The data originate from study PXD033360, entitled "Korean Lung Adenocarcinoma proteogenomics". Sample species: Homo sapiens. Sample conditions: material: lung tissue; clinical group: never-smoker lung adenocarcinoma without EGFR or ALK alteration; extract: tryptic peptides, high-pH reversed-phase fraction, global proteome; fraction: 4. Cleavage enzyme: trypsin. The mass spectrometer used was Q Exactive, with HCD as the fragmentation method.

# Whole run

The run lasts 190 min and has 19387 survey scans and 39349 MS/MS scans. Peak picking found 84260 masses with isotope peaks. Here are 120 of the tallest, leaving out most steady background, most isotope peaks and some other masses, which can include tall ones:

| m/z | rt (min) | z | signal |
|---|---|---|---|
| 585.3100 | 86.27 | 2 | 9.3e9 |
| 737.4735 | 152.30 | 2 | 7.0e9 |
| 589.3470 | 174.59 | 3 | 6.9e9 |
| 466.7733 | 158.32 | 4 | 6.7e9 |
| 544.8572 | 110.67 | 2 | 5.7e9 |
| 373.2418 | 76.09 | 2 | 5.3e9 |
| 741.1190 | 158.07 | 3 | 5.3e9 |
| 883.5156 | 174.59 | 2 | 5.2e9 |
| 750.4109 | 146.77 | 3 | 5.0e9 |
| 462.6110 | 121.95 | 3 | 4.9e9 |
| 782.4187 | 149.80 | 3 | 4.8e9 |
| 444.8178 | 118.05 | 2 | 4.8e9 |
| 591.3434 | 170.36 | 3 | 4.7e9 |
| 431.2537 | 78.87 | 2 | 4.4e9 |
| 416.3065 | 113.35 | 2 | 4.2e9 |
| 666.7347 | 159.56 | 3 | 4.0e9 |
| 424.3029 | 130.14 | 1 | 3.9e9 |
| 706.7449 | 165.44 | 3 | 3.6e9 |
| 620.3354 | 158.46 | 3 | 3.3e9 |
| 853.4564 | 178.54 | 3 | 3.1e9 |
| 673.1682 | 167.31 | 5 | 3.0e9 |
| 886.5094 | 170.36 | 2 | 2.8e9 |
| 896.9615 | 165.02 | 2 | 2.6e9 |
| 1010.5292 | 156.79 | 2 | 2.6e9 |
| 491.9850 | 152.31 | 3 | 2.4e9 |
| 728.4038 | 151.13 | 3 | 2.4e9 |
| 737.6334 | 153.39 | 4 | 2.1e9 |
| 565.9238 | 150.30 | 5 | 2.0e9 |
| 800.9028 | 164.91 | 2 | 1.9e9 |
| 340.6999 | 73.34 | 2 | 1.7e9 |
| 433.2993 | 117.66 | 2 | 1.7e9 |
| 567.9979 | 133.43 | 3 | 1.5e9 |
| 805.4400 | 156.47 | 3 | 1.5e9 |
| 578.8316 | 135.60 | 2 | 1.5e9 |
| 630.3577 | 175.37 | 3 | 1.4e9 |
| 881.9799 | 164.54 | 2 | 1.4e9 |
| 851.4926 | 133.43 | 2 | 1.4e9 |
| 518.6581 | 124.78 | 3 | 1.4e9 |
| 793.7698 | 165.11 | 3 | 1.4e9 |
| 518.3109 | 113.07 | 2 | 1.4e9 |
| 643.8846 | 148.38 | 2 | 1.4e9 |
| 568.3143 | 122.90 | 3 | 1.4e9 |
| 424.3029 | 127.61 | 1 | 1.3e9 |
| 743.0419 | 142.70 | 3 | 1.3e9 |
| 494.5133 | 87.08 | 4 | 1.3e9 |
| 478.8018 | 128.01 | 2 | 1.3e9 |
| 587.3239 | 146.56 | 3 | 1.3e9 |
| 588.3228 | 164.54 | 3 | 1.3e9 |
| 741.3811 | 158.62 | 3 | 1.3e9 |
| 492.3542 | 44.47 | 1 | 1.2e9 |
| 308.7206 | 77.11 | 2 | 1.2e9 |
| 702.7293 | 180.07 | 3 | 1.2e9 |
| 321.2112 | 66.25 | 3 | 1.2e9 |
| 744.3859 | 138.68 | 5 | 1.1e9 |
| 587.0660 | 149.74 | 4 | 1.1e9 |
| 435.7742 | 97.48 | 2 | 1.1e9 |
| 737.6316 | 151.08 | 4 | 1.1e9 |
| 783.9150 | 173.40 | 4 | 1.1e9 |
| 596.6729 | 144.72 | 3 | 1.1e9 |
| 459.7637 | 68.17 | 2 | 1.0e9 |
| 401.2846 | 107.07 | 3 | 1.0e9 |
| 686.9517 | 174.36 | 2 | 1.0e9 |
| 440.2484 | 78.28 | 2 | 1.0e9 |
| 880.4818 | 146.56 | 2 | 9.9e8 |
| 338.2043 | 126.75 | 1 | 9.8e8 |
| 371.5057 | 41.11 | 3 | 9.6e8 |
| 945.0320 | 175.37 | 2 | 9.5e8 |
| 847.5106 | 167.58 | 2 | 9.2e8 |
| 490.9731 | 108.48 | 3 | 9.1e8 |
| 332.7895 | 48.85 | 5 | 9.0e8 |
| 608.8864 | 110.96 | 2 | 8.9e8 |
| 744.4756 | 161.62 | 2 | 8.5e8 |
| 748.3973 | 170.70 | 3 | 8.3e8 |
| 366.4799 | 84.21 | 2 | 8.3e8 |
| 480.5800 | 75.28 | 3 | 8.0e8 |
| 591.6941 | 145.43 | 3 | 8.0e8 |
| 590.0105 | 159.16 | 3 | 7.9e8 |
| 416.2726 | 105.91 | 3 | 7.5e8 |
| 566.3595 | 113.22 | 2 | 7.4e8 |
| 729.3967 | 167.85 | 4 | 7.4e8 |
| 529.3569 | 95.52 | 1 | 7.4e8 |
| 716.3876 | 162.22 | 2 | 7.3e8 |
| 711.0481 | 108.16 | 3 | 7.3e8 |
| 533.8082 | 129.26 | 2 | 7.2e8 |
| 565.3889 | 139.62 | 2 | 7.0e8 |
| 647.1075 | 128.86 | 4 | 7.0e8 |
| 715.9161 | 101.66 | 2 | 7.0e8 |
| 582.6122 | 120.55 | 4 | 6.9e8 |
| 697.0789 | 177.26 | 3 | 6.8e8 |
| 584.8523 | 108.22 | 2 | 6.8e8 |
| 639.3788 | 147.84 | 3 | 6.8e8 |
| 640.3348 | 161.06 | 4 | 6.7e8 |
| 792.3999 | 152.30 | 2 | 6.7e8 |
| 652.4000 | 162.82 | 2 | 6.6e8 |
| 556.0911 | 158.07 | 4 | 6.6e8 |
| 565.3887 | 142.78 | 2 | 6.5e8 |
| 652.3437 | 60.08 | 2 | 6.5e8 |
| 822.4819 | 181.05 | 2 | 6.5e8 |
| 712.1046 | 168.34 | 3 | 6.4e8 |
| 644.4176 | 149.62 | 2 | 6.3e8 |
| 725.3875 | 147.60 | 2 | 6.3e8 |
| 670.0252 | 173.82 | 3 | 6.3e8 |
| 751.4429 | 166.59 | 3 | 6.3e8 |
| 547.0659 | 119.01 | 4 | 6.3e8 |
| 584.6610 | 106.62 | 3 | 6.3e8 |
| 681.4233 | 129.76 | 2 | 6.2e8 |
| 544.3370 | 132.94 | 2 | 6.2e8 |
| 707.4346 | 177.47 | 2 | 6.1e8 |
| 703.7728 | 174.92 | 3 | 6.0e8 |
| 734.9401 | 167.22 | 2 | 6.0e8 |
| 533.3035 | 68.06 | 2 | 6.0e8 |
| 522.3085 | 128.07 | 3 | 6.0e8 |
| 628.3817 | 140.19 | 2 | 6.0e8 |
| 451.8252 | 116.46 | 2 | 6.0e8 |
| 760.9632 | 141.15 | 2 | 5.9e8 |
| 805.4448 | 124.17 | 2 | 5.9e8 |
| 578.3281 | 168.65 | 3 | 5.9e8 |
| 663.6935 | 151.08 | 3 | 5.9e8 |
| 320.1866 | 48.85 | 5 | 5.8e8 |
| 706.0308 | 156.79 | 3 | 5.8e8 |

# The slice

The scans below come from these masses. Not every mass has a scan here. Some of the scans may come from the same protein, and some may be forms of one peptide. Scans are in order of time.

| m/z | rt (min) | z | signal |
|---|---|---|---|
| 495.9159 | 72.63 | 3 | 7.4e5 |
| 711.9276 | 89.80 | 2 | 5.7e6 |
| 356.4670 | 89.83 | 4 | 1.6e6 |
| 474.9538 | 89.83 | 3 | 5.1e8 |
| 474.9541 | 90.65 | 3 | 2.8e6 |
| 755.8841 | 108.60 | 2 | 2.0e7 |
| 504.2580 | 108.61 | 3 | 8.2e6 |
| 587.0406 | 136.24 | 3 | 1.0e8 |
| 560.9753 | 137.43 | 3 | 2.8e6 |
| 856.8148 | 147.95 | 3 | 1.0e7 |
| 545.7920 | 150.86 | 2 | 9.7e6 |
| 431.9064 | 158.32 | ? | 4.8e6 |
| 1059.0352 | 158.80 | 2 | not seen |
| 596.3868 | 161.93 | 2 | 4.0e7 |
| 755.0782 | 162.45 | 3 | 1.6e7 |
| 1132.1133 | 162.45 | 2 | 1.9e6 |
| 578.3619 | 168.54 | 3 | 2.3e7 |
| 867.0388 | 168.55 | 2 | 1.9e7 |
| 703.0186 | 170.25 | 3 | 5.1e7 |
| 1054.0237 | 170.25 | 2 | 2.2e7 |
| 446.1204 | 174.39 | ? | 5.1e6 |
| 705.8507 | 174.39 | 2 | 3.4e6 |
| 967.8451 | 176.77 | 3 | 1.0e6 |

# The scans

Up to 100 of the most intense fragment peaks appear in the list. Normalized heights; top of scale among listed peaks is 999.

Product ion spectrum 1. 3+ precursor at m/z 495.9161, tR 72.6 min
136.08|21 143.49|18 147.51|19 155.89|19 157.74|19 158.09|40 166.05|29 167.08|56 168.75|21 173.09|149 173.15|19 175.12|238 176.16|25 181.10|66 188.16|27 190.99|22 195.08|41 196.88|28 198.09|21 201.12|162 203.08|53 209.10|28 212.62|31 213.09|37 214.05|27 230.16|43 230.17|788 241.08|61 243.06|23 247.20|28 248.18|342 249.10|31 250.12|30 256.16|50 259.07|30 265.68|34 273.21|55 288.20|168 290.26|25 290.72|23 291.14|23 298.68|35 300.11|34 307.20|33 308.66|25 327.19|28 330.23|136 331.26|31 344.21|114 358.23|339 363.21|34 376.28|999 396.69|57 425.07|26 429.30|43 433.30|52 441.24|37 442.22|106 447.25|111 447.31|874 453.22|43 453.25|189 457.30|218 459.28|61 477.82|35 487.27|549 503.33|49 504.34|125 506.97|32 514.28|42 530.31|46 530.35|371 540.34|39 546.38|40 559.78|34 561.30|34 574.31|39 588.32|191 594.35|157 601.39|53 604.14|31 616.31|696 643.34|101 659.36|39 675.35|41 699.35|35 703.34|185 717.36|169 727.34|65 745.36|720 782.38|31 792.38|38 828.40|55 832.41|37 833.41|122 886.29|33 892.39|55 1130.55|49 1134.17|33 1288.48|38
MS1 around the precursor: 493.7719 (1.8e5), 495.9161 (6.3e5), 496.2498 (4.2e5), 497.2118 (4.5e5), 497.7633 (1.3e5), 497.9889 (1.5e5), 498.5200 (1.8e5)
Proposed sequence: [+229.1629]-QEEEM[+15.9949]M[+15.9949]AK[+229.1629] [99%]
Protein: Myosin-9 (MYH9, P35579)
Assigned peaks:
230.17	intact tag
330.23	a1
358.23	b1
376.28	y1
429.30	y2-18
447.31	y2
459.28	a2
487.27	b2
530.35	y3-64
588.32	a3
594.35	y3
616.31	b3
717.36	a4
727.34	b4-18
745.36	b4
828.40	b5-64
892.39	b5

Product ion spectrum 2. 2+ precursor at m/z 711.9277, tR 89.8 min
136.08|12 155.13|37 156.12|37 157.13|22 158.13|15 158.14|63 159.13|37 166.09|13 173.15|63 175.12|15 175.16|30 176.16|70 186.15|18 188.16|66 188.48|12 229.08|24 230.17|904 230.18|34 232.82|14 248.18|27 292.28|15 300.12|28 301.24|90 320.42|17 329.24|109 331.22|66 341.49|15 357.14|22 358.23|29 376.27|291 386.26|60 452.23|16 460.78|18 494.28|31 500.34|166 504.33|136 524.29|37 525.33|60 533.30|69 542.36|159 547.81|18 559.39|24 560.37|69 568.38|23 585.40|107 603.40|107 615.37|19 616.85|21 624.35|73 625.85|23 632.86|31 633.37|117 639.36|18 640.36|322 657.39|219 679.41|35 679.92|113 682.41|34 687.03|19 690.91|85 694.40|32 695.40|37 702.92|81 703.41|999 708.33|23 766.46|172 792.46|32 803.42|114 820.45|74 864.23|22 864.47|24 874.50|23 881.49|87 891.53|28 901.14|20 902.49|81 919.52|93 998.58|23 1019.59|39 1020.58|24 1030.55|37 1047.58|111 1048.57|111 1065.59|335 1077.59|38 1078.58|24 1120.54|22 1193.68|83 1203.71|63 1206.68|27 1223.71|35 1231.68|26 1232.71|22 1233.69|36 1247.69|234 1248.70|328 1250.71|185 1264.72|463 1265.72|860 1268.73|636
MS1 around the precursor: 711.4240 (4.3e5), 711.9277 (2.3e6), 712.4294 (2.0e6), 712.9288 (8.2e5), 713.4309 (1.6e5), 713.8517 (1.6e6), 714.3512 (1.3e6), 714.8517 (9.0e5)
Proposed sequence: [+229.1629]-VGRDYVQK[+229.1629] [99%]
Protein: Myosin-9 (MYH9, P35579) (or a close relative)
Assigned peaks:
136.08	immonium Y
230.17	intact tag
301.24	a1
329.24	b1
376.27	y1
386.26	b2
504.33	y2
524.29	b7^2
525.33	b3-17
542.36	b3
547.81	y7^2
603.40	y3
640.36	b4-17
657.39	b4
702.92	prec-18^2
703.41	prec-17^2
766.46	y4
792.46	a5
803.42	b5-17
820.45	b5
864.47	y5-17
881.49	y5
891.53	a6
902.49	b6-17
919.52	b6
1019.59	y6-18
1020.58	y6-17
1030.55	b7-17
1047.58	b7
1077.59	y7-17

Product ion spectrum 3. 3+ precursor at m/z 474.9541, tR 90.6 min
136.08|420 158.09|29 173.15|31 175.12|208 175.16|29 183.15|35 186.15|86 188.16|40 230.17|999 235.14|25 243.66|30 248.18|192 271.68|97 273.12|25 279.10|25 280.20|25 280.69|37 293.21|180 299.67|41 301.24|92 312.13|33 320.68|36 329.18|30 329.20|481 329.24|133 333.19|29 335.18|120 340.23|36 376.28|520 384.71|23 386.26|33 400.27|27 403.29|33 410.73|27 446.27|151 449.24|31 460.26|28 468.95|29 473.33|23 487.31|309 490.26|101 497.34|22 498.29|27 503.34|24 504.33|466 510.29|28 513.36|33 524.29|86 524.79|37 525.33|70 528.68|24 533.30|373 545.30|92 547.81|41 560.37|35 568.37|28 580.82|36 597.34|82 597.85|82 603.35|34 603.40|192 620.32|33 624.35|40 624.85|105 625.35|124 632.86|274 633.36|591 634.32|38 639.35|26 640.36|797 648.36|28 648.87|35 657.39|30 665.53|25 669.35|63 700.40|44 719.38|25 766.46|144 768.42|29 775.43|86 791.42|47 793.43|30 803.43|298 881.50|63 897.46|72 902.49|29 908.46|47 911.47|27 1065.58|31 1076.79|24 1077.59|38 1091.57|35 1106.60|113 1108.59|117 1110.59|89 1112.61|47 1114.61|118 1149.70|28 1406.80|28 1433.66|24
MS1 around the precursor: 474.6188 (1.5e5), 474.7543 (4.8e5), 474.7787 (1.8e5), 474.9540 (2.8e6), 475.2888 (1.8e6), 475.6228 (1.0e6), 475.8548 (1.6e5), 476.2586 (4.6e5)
The same neutral mass as scan 2, at another charge. Shared peaks include scan 2's b2, b4, b7^2, y1, y2, y3, y4 and y7^2.
Proposed sequence: [+229.1629]-VGRDYVQK[+229.1629] [99%]
Protein: Myosin-9 (MYH9, P35579) (or a close relative)
Assigned peaks:
136.08	immonium Y
230.17	intact tag
271.68	b3^2
279.10	int(DY)
301.24	a1
320.68	b4-17^2
329.20	b4^2
329.24	b1
376.28	y1
386.26	b2
410.73	b5^2
460.26	b6^2
468.95	prec-18^3
487.31	y2-17
504.33	y2
510.29	y6-18^2
524.29	b7^2
525.33	b3-17
547.81	y7^2
603.40	y3
640.36	b4-17
657.39	b4
766.46	y4
803.43	b5-17
902.49	b6-17
1077.59	y7-17

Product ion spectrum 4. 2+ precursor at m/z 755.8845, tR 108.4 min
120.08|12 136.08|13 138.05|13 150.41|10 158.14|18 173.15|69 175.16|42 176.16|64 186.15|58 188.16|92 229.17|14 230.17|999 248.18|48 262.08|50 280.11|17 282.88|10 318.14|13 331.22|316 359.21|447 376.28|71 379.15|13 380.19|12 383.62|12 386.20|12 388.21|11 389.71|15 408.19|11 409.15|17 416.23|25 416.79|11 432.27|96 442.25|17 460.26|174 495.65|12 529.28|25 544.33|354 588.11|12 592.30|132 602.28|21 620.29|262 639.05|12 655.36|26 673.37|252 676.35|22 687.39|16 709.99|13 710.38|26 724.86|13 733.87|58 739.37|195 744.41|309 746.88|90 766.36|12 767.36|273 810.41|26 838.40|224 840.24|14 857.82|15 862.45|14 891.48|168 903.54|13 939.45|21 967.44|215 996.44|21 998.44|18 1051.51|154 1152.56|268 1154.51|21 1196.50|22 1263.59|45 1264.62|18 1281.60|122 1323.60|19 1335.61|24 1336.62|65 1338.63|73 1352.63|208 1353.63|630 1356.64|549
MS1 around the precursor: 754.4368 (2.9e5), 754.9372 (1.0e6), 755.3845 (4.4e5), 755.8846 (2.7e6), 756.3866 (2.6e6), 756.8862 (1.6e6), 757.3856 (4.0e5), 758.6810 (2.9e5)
Proposed sequence: [+229.1629]-ETC[+57.0215]FAEE[-18.0106]GK[+229.1629] [90%]
Protein: Albumin (ALB, P02768)
Assigned peaks:
120.08	immonium F
230.17	intact tag
262.08	int(TC[+57.0215])
331.22	a1
359.21	b1
376.28	y1
379.15	int(C[+57.0215]FA)
409.15	int(TC[+57.0215]F)
432.27	a2
442.25	b2-18
460.26	b2
544.33	y3
592.30	a3
602.28	b3-18
620.29	b3
655.36	y4-18
673.37	y4
739.37	a4
744.41	y5
746.88	prec-18^2
767.36	b4
810.41	a5
838.40	b5
891.48	y6
939.45	a6
967.44	b6
1051.51	y7
1152.56	y8

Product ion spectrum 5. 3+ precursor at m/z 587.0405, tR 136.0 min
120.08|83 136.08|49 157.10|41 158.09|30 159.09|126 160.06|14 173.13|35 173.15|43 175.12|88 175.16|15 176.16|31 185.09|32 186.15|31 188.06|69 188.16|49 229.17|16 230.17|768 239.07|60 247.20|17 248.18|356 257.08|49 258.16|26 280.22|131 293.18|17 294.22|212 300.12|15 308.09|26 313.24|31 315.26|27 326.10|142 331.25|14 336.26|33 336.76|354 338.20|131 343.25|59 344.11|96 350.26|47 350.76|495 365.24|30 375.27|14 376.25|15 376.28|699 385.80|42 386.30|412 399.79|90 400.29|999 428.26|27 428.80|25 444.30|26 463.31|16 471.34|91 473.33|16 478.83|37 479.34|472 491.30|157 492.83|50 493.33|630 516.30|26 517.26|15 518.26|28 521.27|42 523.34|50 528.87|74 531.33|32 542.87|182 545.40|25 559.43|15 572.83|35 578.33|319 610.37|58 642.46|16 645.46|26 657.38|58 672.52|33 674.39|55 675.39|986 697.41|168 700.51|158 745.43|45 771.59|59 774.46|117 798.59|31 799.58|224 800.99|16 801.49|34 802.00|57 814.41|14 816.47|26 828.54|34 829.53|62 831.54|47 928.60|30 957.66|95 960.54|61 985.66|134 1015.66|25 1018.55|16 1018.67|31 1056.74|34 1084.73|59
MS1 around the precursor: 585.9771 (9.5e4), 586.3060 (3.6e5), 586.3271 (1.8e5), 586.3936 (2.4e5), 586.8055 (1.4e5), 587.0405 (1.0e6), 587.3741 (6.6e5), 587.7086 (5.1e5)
Proposed sequence: [+229.1629]-K[+229.1629]LVWVPSDK[+229.1629] [99%]
Protein: Myosin-9 (MYH9, P35579)
Assigned peaks:
157.10	int(PS-28)
159.09	immonium W
185.09	int(PS)
230.17	intact tag
294.22	b1^2
300.12	int(PSD)
338.20	y4^2
350.76	b2^2
376.28	y1
400.29	b3^2
491.30	y2
493.33	b4^2
542.87	b5^2
559.43	a1
578.33	y3
657.38	y4-18
672.52	a2
675.39	y4
700.51	b2
771.59	a3
774.46	y5
799.58	b3
957.66	a4
960.54	y6
985.66	b4
1056.74	a5
1084.73	b5

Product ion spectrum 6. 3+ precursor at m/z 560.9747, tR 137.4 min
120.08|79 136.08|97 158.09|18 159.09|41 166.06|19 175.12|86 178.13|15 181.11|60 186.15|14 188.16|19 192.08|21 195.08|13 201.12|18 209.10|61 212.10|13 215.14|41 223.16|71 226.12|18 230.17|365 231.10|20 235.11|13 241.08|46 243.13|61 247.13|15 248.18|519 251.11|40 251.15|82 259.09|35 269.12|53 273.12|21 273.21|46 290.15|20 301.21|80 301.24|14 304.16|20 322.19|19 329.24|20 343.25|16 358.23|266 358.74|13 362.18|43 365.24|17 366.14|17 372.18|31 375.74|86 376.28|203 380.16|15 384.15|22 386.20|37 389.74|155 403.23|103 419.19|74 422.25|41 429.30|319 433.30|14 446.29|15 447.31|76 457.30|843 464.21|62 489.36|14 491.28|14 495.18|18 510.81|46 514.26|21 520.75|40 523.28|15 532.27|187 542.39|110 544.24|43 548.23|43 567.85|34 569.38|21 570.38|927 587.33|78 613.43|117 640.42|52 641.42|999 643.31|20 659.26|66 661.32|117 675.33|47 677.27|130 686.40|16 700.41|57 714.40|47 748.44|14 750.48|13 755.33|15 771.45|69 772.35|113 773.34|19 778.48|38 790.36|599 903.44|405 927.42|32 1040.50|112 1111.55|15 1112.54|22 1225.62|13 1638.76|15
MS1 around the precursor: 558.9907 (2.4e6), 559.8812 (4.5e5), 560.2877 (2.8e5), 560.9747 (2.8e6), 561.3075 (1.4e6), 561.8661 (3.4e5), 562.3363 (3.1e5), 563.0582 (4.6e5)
Proposed sequence: [+229.1629]-AGVLAHLEEERDL [99%]
Protein: Myosin-9 (MYH9, P35579) (or a close relative)
Assigned peaks:
181.11	int(AH-28)
209.10	int(AH)
215.14	int(LE-28)
223.16	int(HL-28)
230.17	intact tag
231.10	int(EE-28)
241.08	int(EE-18)
243.13	int(LE)
247.13	y2
251.15	int(HL)
259.09	int(EE)
273.21	a1
301.21	b1
322.19	int(LAH)
358.23	b2
372.18	int(LEE)
386.20	y3-17
389.74	b6^2
403.23	y3
429.30	a3
446.29	b7^2
457.30	b3
510.81	b8^2
514.26	y4-18
520.75	y8^2
532.27	y4
542.39	a4
544.24	int(EEER)
570.38	b4
613.43	a5
641.42	b5
643.31	y5-18
661.32	y5
750.48	a6
772.35	y6-18
778.48	b6
790.36	y6
903.44	y7
1040.50	y8
1111.55	y9

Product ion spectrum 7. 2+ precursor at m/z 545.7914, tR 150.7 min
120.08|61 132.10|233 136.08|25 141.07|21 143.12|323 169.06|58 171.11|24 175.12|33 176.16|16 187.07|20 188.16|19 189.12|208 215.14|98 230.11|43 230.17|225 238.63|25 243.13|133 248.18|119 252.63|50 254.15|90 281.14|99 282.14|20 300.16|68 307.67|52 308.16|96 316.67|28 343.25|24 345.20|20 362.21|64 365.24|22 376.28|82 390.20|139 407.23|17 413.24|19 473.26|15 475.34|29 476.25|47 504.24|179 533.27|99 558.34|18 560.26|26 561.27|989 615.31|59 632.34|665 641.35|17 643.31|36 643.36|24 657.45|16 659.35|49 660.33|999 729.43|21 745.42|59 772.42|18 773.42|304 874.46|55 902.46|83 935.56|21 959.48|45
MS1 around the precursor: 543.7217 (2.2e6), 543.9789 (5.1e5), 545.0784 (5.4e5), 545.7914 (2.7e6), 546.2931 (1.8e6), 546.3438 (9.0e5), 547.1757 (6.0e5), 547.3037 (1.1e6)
Proposed sequence: [+229.1629]-C[+57.0215]NGVLEGI [99%]
Protein: Myosin-9 (MYH9, P35579) (or a close relative)
Assigned peaks:
132.10	y1
169.06	int(EG-18)
171.11	y2-18
187.07	int(EG)
189.12	y2
215.14	int(LE-28)
230.17	intact tag
243.13	int(LE)
300.16	y3-18
362.21	a1
390.20	b1
413.24	y4-18
476.25	a2
504.24	b2
533.27	a3
561.27	b3
632.34	a4
643.31	b4-17
660.33	b4
745.42	a5
773.42	b5
874.46	a6
902.46	b6
959.48	b7

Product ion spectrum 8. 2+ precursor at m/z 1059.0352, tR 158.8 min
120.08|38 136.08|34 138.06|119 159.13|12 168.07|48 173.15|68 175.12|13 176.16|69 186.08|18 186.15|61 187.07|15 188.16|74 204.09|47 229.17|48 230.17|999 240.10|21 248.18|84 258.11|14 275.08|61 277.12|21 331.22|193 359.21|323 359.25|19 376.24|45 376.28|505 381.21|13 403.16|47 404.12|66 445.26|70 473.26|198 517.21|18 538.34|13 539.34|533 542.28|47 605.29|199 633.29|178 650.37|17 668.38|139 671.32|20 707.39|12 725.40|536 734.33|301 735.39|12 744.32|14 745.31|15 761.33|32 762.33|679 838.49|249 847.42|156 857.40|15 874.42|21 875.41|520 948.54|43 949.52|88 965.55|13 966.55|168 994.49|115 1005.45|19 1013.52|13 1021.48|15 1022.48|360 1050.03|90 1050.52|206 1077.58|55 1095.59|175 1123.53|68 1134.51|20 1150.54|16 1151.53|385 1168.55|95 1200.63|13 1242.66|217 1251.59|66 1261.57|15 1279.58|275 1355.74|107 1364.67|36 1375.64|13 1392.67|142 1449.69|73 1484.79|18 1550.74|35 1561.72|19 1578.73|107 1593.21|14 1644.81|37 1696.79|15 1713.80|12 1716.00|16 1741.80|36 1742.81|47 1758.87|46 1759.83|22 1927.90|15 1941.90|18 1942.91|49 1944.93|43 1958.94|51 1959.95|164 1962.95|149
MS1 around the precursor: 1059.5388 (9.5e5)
Proposed sequence: [+229.1629]-Q[+0.9840]NC[+57.0215]ELFEQLGEYK[+229.1629] [90%]; [+229.1629]-QN[+0.9840]C[+57.0215]ELFEQLGEYK[+229.1629] [5%]
Protein: Albumin (ALB, P02768)
Assigned peaks for the first candidate:
120.08	immonium F
136.08	immonium Y
187.07	int(GE)
230.17	intact tag
240.10	int(EQ-18)
258.11	int(EQ)
275.08	int(NC[+57.0215])
277.12	int(FE)
331.22	a1
359.21	b1
359.25	y1-17
376.28	y1
403.16	int(C[+57.0215]EL)
404.12	int(NC[+57.0215]E)
445.26	a2
473.26	b2
517.21	int(NC[+57.0215]EL)
539.34	y2
605.29	a3
633.29	b3
650.37	y3-18
668.38	y3
707.39	y4-18
725.40	y4
734.33	a4
744.32	b4-18
745.31	b4-17
762.33	b4
838.49	y5
847.42	a5
857.40	b5-18
875.41	b5
948.54	y6-18
949.52	y6-17
966.55	y6
994.49	a6
1005.45	b6-17
1022.48	b6
1050.03	prec-18^2
1050.52	prec-17^2
1077.58	y7-18
1095.59	y7
1123.53	a7
1134.51	b7-17
1151.53	b7
1242.66	y8
1251.59	a8
1261.57	b8-18
1279.58	b8
1355.74	y9
1364.67	a9
1375.64	b9-17
1392.67	b9
1449.69	b10
1484.79	y10
1550.74	a11
1578.73	b11
1644.81	y11
1713.80	a12
1741.80	b12
1742.81	b12+i
1758.87	y12

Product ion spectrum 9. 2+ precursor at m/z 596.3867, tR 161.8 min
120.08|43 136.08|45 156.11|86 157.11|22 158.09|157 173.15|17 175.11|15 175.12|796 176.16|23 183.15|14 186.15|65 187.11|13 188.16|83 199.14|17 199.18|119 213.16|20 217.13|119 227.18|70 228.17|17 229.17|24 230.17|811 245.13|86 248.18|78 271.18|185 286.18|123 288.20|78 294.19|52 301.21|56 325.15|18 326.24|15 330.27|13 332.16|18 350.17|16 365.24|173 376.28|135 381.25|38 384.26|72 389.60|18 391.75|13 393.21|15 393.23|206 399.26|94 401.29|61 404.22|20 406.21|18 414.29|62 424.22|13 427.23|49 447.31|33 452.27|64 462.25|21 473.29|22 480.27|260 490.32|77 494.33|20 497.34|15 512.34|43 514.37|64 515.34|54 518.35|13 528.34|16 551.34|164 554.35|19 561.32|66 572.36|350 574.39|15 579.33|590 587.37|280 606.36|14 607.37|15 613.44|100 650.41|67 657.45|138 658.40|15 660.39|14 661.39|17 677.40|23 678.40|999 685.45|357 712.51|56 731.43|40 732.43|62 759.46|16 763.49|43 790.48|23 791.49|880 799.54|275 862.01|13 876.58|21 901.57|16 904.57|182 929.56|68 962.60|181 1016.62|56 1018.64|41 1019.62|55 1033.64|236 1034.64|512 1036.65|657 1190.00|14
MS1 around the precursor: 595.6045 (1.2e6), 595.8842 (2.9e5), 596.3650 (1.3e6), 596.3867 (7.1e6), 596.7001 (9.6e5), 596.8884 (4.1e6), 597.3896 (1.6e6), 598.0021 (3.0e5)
Proposed sequence: [+229.1629]-YSVVLLLR [99%]
Protein: Albumin (ALB, P02768)
Assigned peaks:
136.08	immonium Y
157.11	y1-18
158.09	y1-17
175.12	y1
187.11	int(SV)
199.14	int(VV)
199.18	int(LL-28)
213.16	int(VL)
227.18	int(LL)
230.17	intact tag
271.18	y2-17
286.18	int(SVV)
288.20	y2
326.24	int(VLL)
365.24	a1
384.26	y3-17
393.23	b1
399.26	int(SVVL)
401.29	y3
452.27	a2
462.25	b2-18
480.27	b2
497.34	y4-17
514.37	y4
551.34	a3
561.32	b3-18
579.33	b3
613.44	y5
650.41	a4
660.39	b4-18
678.40	b4
712.51	y6
763.49	a5
791.49	b5
799.54	y7
876.58	a6
904.57	b6

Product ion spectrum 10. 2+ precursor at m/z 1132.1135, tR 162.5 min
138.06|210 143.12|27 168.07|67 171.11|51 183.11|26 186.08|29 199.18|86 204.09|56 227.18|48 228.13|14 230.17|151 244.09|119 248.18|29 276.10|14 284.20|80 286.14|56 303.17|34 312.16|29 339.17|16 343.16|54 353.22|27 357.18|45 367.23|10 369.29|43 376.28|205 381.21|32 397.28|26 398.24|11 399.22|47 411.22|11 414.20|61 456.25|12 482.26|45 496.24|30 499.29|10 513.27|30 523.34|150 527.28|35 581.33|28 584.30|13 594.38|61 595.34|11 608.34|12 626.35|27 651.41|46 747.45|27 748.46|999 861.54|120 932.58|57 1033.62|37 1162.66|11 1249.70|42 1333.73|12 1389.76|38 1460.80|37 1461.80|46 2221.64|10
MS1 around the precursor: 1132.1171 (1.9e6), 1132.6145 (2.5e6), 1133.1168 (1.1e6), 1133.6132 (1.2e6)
Proposed sequence: IIGLDQVAGM[+15.9949]SETALPGAFK[+229.1629] [99%]
Protein: Myosin-9 (MYH9, P35579)
Assigned peaks:
143.12	int(IG-28)
171.11	int(IG)
199.18	a2
227.18	b2
228.13	int(QV)
230.17	intact tag
244.09	int(DQ)
276.10	int(AGM[+15.9949])
284.20	b3
286.14	int(GLD)
343.16	int(DQV)
357.18	int(LDQ)
369.29	a4
376.28	y1
397.28	b4
399.22	int(IGLD)
414.20	int(GLDQ)
456.25	int(LDQV)
523.34	y2
594.38	y3
651.41	y4
748.46	y5
861.54	y6
932.58	y7
1033.62	y8
1162.66	y9
1249.70	y10
1389.76	y12-64
1460.80	y13-64
1461.80	y13-64+i

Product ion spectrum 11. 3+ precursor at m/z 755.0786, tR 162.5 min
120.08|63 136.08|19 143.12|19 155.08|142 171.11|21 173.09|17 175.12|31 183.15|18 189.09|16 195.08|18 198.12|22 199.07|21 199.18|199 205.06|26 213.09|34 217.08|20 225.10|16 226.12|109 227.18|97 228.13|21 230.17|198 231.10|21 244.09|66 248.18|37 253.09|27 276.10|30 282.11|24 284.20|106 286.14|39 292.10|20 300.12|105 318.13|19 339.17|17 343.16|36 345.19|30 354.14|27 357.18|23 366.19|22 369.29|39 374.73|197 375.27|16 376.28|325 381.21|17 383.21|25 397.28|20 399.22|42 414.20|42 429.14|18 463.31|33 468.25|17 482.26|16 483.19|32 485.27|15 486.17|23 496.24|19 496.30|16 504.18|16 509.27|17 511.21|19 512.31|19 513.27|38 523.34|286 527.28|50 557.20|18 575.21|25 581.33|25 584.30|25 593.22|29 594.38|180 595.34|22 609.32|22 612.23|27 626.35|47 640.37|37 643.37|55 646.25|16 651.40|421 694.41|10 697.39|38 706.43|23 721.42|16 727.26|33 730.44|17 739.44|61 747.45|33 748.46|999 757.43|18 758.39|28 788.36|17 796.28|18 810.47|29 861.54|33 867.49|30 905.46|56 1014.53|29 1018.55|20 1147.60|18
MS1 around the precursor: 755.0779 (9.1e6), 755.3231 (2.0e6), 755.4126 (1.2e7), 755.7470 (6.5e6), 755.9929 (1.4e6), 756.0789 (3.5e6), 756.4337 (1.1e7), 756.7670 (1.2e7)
The same neutral mass as scan 10, in a different charge state and at about the same time. The peaks in common include that scan's b3, b4, y1, y2, y3, y4, y5 and y6.
Proposed sequence: IIGLDQVAGM[+15.9949]SETALPGAFK[+229.1629] [99%]
Protein: Myosin-9 (MYH9, P35579)
Assigned peaks:
120.08	immonium F
143.12	int(IG-28)
155.08	int(PG)
171.11	int(IG)
173.09	int(TA)
189.09	int(SE-28)
199.07	int(SE-18)
199.18	a2
205.06	int(GM[+15.9949])
213.09	int(ET-18)
217.08	int(SE)
226.12	int(PGA)
227.18	b2
228.13	int(QV)
230.17	intact tag
231.10	int(ET)
244.09	int(DQ)
276.10	int(AGM[+15.9949])
284.20	b3
286.14	int(GLD)
292.10	int(GM[+15.9949]S)
300.12	int(SET-18)
318.13	int(SET)
343.16	int(DQV)
357.18	int(LDQ)
369.29	a4
374.73	y5^2
376.28	y1
397.28	b4
399.22	int(IGLD)
414.20	int(GLDQ)
512.31	b5
523.34	y2
594.38	y3
640.37	b6
651.40	y4
721.42	b7-18
739.44	b7
748.46	y5
810.47	b8
861.54	y6
867.49	b9
1014.53	b10

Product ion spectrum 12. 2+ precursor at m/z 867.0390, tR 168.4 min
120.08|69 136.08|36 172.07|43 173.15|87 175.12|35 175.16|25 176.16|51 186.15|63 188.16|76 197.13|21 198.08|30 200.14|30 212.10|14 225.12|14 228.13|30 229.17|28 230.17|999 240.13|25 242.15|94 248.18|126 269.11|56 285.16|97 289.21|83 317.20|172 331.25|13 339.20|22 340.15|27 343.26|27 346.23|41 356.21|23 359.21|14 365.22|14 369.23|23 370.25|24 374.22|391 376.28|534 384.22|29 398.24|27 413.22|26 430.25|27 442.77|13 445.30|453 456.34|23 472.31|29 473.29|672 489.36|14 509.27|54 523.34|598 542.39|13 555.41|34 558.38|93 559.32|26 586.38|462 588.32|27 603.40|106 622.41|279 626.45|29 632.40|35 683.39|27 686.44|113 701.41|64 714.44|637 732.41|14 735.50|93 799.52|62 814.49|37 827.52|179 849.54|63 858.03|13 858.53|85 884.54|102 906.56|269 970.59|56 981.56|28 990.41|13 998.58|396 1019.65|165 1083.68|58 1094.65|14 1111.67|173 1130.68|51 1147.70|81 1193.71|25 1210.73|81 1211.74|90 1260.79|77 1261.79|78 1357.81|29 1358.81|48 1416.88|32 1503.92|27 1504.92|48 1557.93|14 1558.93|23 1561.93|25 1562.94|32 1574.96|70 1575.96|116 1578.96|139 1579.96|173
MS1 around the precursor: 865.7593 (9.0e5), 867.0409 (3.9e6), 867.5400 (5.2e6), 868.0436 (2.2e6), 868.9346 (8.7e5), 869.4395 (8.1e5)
Proposed sequence: [+229.1629]-SGVLQLGNIVFK[+229.1629] [99%]
Protein: Myosin-9 (MYH9, P35579)
Assigned peaks:
120.08	immonium F
172.07	int(GN)
200.14	int(NI-28)
228.13	int(NI)
230.17	intact tag
242.15	int(LQ)
285.16	int(LGN)
289.21	a1
317.20	b1
346.23	a2
356.21	b2-18
374.22	b2
376.28	y1
384.22	int(GNIV)
398.24	int(GVLQ)
413.22	int(QLGN)
445.30	a3
473.29	b3
523.34	y2
558.38	a4
586.38	b4
622.41	y3
686.44	a5
714.44	b5
735.50	y4
799.52	a6
827.52	b6
849.54	y5
858.03	prec-18^2
858.53	prec-17^2
884.54	b7
906.56	y6
970.59	a8
981.56	b8-17
998.58	b8
1019.65	y7
1083.68	a9
1094.65	b9-17
1111.67	b9
1130.68	y8-17
1147.70	y8
1193.71	b10-17
1210.73	b10
1211.74	b10+i
1260.79	y9
1261.79	y9+i
1357.81	b11
1416.88	y11

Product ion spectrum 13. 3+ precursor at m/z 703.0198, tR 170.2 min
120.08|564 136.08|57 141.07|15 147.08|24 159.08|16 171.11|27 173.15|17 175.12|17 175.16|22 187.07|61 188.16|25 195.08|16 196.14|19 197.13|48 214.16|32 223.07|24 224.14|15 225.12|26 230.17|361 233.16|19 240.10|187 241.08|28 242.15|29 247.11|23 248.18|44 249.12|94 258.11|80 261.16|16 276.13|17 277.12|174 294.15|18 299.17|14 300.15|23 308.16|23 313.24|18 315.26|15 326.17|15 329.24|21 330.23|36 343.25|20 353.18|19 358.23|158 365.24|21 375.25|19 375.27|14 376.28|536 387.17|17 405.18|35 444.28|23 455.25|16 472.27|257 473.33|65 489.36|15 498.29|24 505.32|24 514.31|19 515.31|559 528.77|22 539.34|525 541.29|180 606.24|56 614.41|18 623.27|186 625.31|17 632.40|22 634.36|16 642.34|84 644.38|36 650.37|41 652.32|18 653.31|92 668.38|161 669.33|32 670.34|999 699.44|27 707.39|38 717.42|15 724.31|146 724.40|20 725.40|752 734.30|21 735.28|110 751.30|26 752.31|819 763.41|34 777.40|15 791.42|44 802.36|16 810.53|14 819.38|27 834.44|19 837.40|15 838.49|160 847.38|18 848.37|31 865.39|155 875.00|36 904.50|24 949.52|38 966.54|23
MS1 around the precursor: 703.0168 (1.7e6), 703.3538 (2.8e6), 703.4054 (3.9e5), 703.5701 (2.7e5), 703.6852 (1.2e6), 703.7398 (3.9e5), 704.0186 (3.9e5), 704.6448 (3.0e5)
Relative to scan 8, this peptide measures about 10.02 Da lighter. The peaks in common include that scan's y1, y2, y3, y4, y5 and y6. Shifted by that mass: scan 8's b3 to 623.27, b4 to 752.31, b5 to 865.39.
Proposed sequence: [+229.1629]-QNC[+47.9847]ELFEQLGEYK[+229.1629] [90%]
Protein: Albumin (ALB, P02768)
Assigned peaks:
120.08	immonium F
136.08	immonium Y
159.08	int(GE-28)
171.11	int(LG)
187.07	int(GE)
214.16	int(QL-28)
230.17	intact tag
233.16	int(LF-28)
240.10	int(EQ-18)
242.15	int(QL)
249.12	int(FE-28)
258.11	int(EQ)
261.16	int(LF)
277.12	int(FE)
299.17	int(QLG)
300.15	int(LGE)
330.23	a1
358.23	b1
376.28	y1
387.17	int(FEQ-18)
405.18	int(FEQ)
444.28	a2
455.25	b2-17
472.27	b2
539.34	y2
606.24	b3-17
623.27	b3
650.37	y3-18
668.38	y3
707.39	y4-18
724.31	a4
725.40	y4
734.30	b4-18
735.28	b4-17
752.31	b4
837.40	a5
838.49	y5
847.38	b5-18
848.37	b5-17
865.39	b5
949.52	y6-17
966.54	y6

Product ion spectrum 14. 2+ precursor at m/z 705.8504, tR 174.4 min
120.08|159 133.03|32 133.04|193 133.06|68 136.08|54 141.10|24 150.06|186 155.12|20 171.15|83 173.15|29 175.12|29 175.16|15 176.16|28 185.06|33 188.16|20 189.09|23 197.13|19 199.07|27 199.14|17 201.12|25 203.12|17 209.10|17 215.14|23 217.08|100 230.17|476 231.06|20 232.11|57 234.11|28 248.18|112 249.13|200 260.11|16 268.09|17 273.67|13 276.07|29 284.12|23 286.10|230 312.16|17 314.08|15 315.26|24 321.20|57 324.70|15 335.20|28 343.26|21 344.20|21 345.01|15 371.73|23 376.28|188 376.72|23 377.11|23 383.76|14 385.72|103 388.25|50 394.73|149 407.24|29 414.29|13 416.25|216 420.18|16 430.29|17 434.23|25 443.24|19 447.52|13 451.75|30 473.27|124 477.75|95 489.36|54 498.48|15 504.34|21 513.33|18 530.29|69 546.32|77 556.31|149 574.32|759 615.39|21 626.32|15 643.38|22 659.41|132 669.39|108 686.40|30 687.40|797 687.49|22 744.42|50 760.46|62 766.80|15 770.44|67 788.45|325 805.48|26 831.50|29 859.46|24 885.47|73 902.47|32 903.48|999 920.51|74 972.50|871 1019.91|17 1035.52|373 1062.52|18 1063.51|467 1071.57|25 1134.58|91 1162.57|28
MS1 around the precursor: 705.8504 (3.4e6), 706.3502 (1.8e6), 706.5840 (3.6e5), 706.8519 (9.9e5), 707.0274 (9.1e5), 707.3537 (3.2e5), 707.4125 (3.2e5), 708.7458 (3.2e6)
Proposed sequence: [+229.1629]-WGTLTDC[+57.0215]VVM [99%]
Protein: Heterogeneous nuclear ribonucleoprotein A1 (HNRNPA1, P09651) (or a close relative)
Assigned peaks:
133.04	immonium C(cam)
150.06	y1
171.15	int(VV-28)
189.09	int(TD-28)
197.13	int(TL-18)
199.07	int(TD-18)
199.14	int(VV)
215.14	int(TL)
217.08	int(TD)
230.17	intact tag
232.11	int(C[+57.0215]V-28)
249.13	y2
260.11	int(C[+57.0215]V)
276.07	int(DC[+57.0215])
377.11	int(TDC[+57.0215])
388.25	a1
416.25	b1
473.27	b2
546.32	a3
556.31	b3-18
574.32	b3
659.41	a4
669.39	b4-18
687.40	b4
760.46	a5
770.44	b5-18
788.45	b5
885.47	b6-18
903.48	b6
1035.52	a7
1063.51	b7
1134.58	a8
1162.57	b8

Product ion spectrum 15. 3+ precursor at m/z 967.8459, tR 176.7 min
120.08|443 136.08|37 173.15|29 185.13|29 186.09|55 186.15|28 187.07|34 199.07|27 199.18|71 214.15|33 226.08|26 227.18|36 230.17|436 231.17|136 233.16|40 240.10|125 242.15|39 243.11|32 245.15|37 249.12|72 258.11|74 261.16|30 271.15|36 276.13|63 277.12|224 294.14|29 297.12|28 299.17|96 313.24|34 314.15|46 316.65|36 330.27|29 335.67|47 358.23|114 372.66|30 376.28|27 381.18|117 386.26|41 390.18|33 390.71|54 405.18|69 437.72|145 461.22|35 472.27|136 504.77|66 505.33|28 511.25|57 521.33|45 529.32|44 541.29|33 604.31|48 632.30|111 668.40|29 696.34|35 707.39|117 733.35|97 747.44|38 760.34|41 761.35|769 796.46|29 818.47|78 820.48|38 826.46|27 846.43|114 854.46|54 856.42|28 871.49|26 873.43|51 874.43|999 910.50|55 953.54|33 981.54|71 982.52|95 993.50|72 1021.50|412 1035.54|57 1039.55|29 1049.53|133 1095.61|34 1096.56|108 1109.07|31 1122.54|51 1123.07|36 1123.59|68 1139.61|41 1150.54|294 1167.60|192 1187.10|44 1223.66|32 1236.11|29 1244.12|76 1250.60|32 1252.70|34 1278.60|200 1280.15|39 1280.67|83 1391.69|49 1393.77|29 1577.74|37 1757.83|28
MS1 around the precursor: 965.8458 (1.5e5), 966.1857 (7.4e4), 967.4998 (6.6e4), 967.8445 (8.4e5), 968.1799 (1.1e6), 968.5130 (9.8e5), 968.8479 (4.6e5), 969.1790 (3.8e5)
Proposed sequence: [+229.1629]-QNC[+57.0215]ELFEQLGEYK[+229.1629]FQNALLV [99%]
Protein: Albumin (ALB, P02768)
Assigned peaks:
120.08	immonium F
136.08	immonium Y
185.13	int(AL)
186.09	int(NA)
187.07	int(GE)
199.18	int(LL-28)
214.15	int(QL-28)
227.18	int(LL)
230.17	intact tag
231.17	y2
233.16	int(LF-28)
240.10	int(EQ-18)
242.15	int(QL)
243.11	int(QN)
249.12	int(FE-28)
258.11	int(EQ)
261.16	int(LF)
276.13	int(FQ)
277.12	int(FE)
299.17	int(QLG)
314.15	int(QNA)
358.23	b1
390.18	int(FQN)
405.18	int(FEQ)
461.22	int(FQNA)
472.27	b2
505.33	int(K[+229.1629]F)
521.33	int(YK[+229.1629])
604.31	a3
632.30	b3
668.40	int(YK[+229.1629]F)
707.39	int(GEYK[+229.1629])
733.35	a4
747.44	int(K[+229.1629]FQN)
761.35	b4
796.46	int(YK[+229.1629]FQ)
846.43	a5
856.42	b5-18
874.43	b5
993.50	a6
1021.50	b6
1049.53	b13^2
1122.54	a7
1123.07	b14^2
1150.54	b7
1187.10	b15^2
1244.12	b16^2
1250.60	a8
1278.60	b8
1391.69	b9
1577.74	b11

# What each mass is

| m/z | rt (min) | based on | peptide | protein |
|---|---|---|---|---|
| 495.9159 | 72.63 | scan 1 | [+229.1629]-QEEEM[+15.9949]M[+15.9949]AK[+229.1629] | MYH9 |
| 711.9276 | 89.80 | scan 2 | [+229.1629]-VGRDYVQK[+229.1629] | MYH9 (or a close relative) |
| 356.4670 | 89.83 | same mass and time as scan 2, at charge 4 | [+229.1629]-VGRDYVQK[+229.1629] | MYH9 (or a close relative) |
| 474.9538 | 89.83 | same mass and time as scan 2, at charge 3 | [+229.1629]-VGRDYVQK[+229.1629] | MYH9 (or a close relative) |
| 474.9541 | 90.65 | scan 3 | [+229.1629]-VGRDYVQK[+229.1629] | MYH9 (or a close relative) |
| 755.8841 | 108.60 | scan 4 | [+229.1629]-ETC[+57.0215]FAEE[-18.0106]GK[+229.1629] | ALB |
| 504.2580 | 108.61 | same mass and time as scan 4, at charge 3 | [+229.1629]-ETC[+57.0215]FAEE[-18.0106]GK[+229.1629] | ALB |
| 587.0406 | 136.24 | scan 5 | [+229.1629]-K[+229.1629]LVWVPSDK[+229.1629] | MYH9 |
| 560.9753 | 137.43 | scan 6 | [+229.1629]-AGVLAHLEEERDL | MYH9 (or a close relative) |
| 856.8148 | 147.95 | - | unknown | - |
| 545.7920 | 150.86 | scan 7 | [+229.1629]-C[+57.0215]NGVLEGI | MYH9 (or a close relative) |
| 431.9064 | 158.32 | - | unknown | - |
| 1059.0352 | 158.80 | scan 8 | [+229.1629]-Q[+0.9840]NC[+57.0215]ELFEQLGEYK[+229.1629] (site uncertain) | ALB |
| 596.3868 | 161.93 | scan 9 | [+229.1629]-YSVVLLLR | ALB |
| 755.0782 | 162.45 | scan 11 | IIGLDQVAGM[+15.9949]SETALPGAFK[+229.1629] | MYH9 |
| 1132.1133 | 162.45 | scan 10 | IIGLDQVAGM[+15.9949]SETALPGAFK[+229.1629] | MYH9 |
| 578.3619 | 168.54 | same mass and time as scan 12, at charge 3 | [+229.1629]-SGVLQLGNIVFK[+229.1629] | MYH9 |
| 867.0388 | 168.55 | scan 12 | [+229.1629]-SGVLQLGNIVFK[+229.1629] | MYH9 |
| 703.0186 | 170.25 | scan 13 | [+229.1629]-QNC[+47.9847]ELFEQLGEYK[+229.1629] | ALB |
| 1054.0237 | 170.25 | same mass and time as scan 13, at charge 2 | [+229.1629]-QNC[+47.9847]ELFEQLGEYK[+229.1629] | ALB |
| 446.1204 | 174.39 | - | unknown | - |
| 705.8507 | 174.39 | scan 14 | [+229.1629]-WGTLTDC[+57.0215]VVM | HNRNPA1 (or a close relative) |
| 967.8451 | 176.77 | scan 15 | [+229.1629]-QNC[+57.0215]ELFEQLGEYK[+229.1629]FQNALLV | ALB |

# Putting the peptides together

- Scans 1, 2, 3, 5, 6, 7, 10, 11 and 12: 7 peptides of Myosin-9 (MYH9, P35579). These scans cover residues 30-38, 344-355, 396-403, 618-637, 694-701, 765-777 and 843-850 of its 1960 residues. 3 of the peptides could also come from a close relative.
- Scans 4, 8, 9, 13 and 15: 4 peptides of Albumin (ALB, P02768). These scans cover residues 365-372, 414-433 and 589-597 of its 609 residues.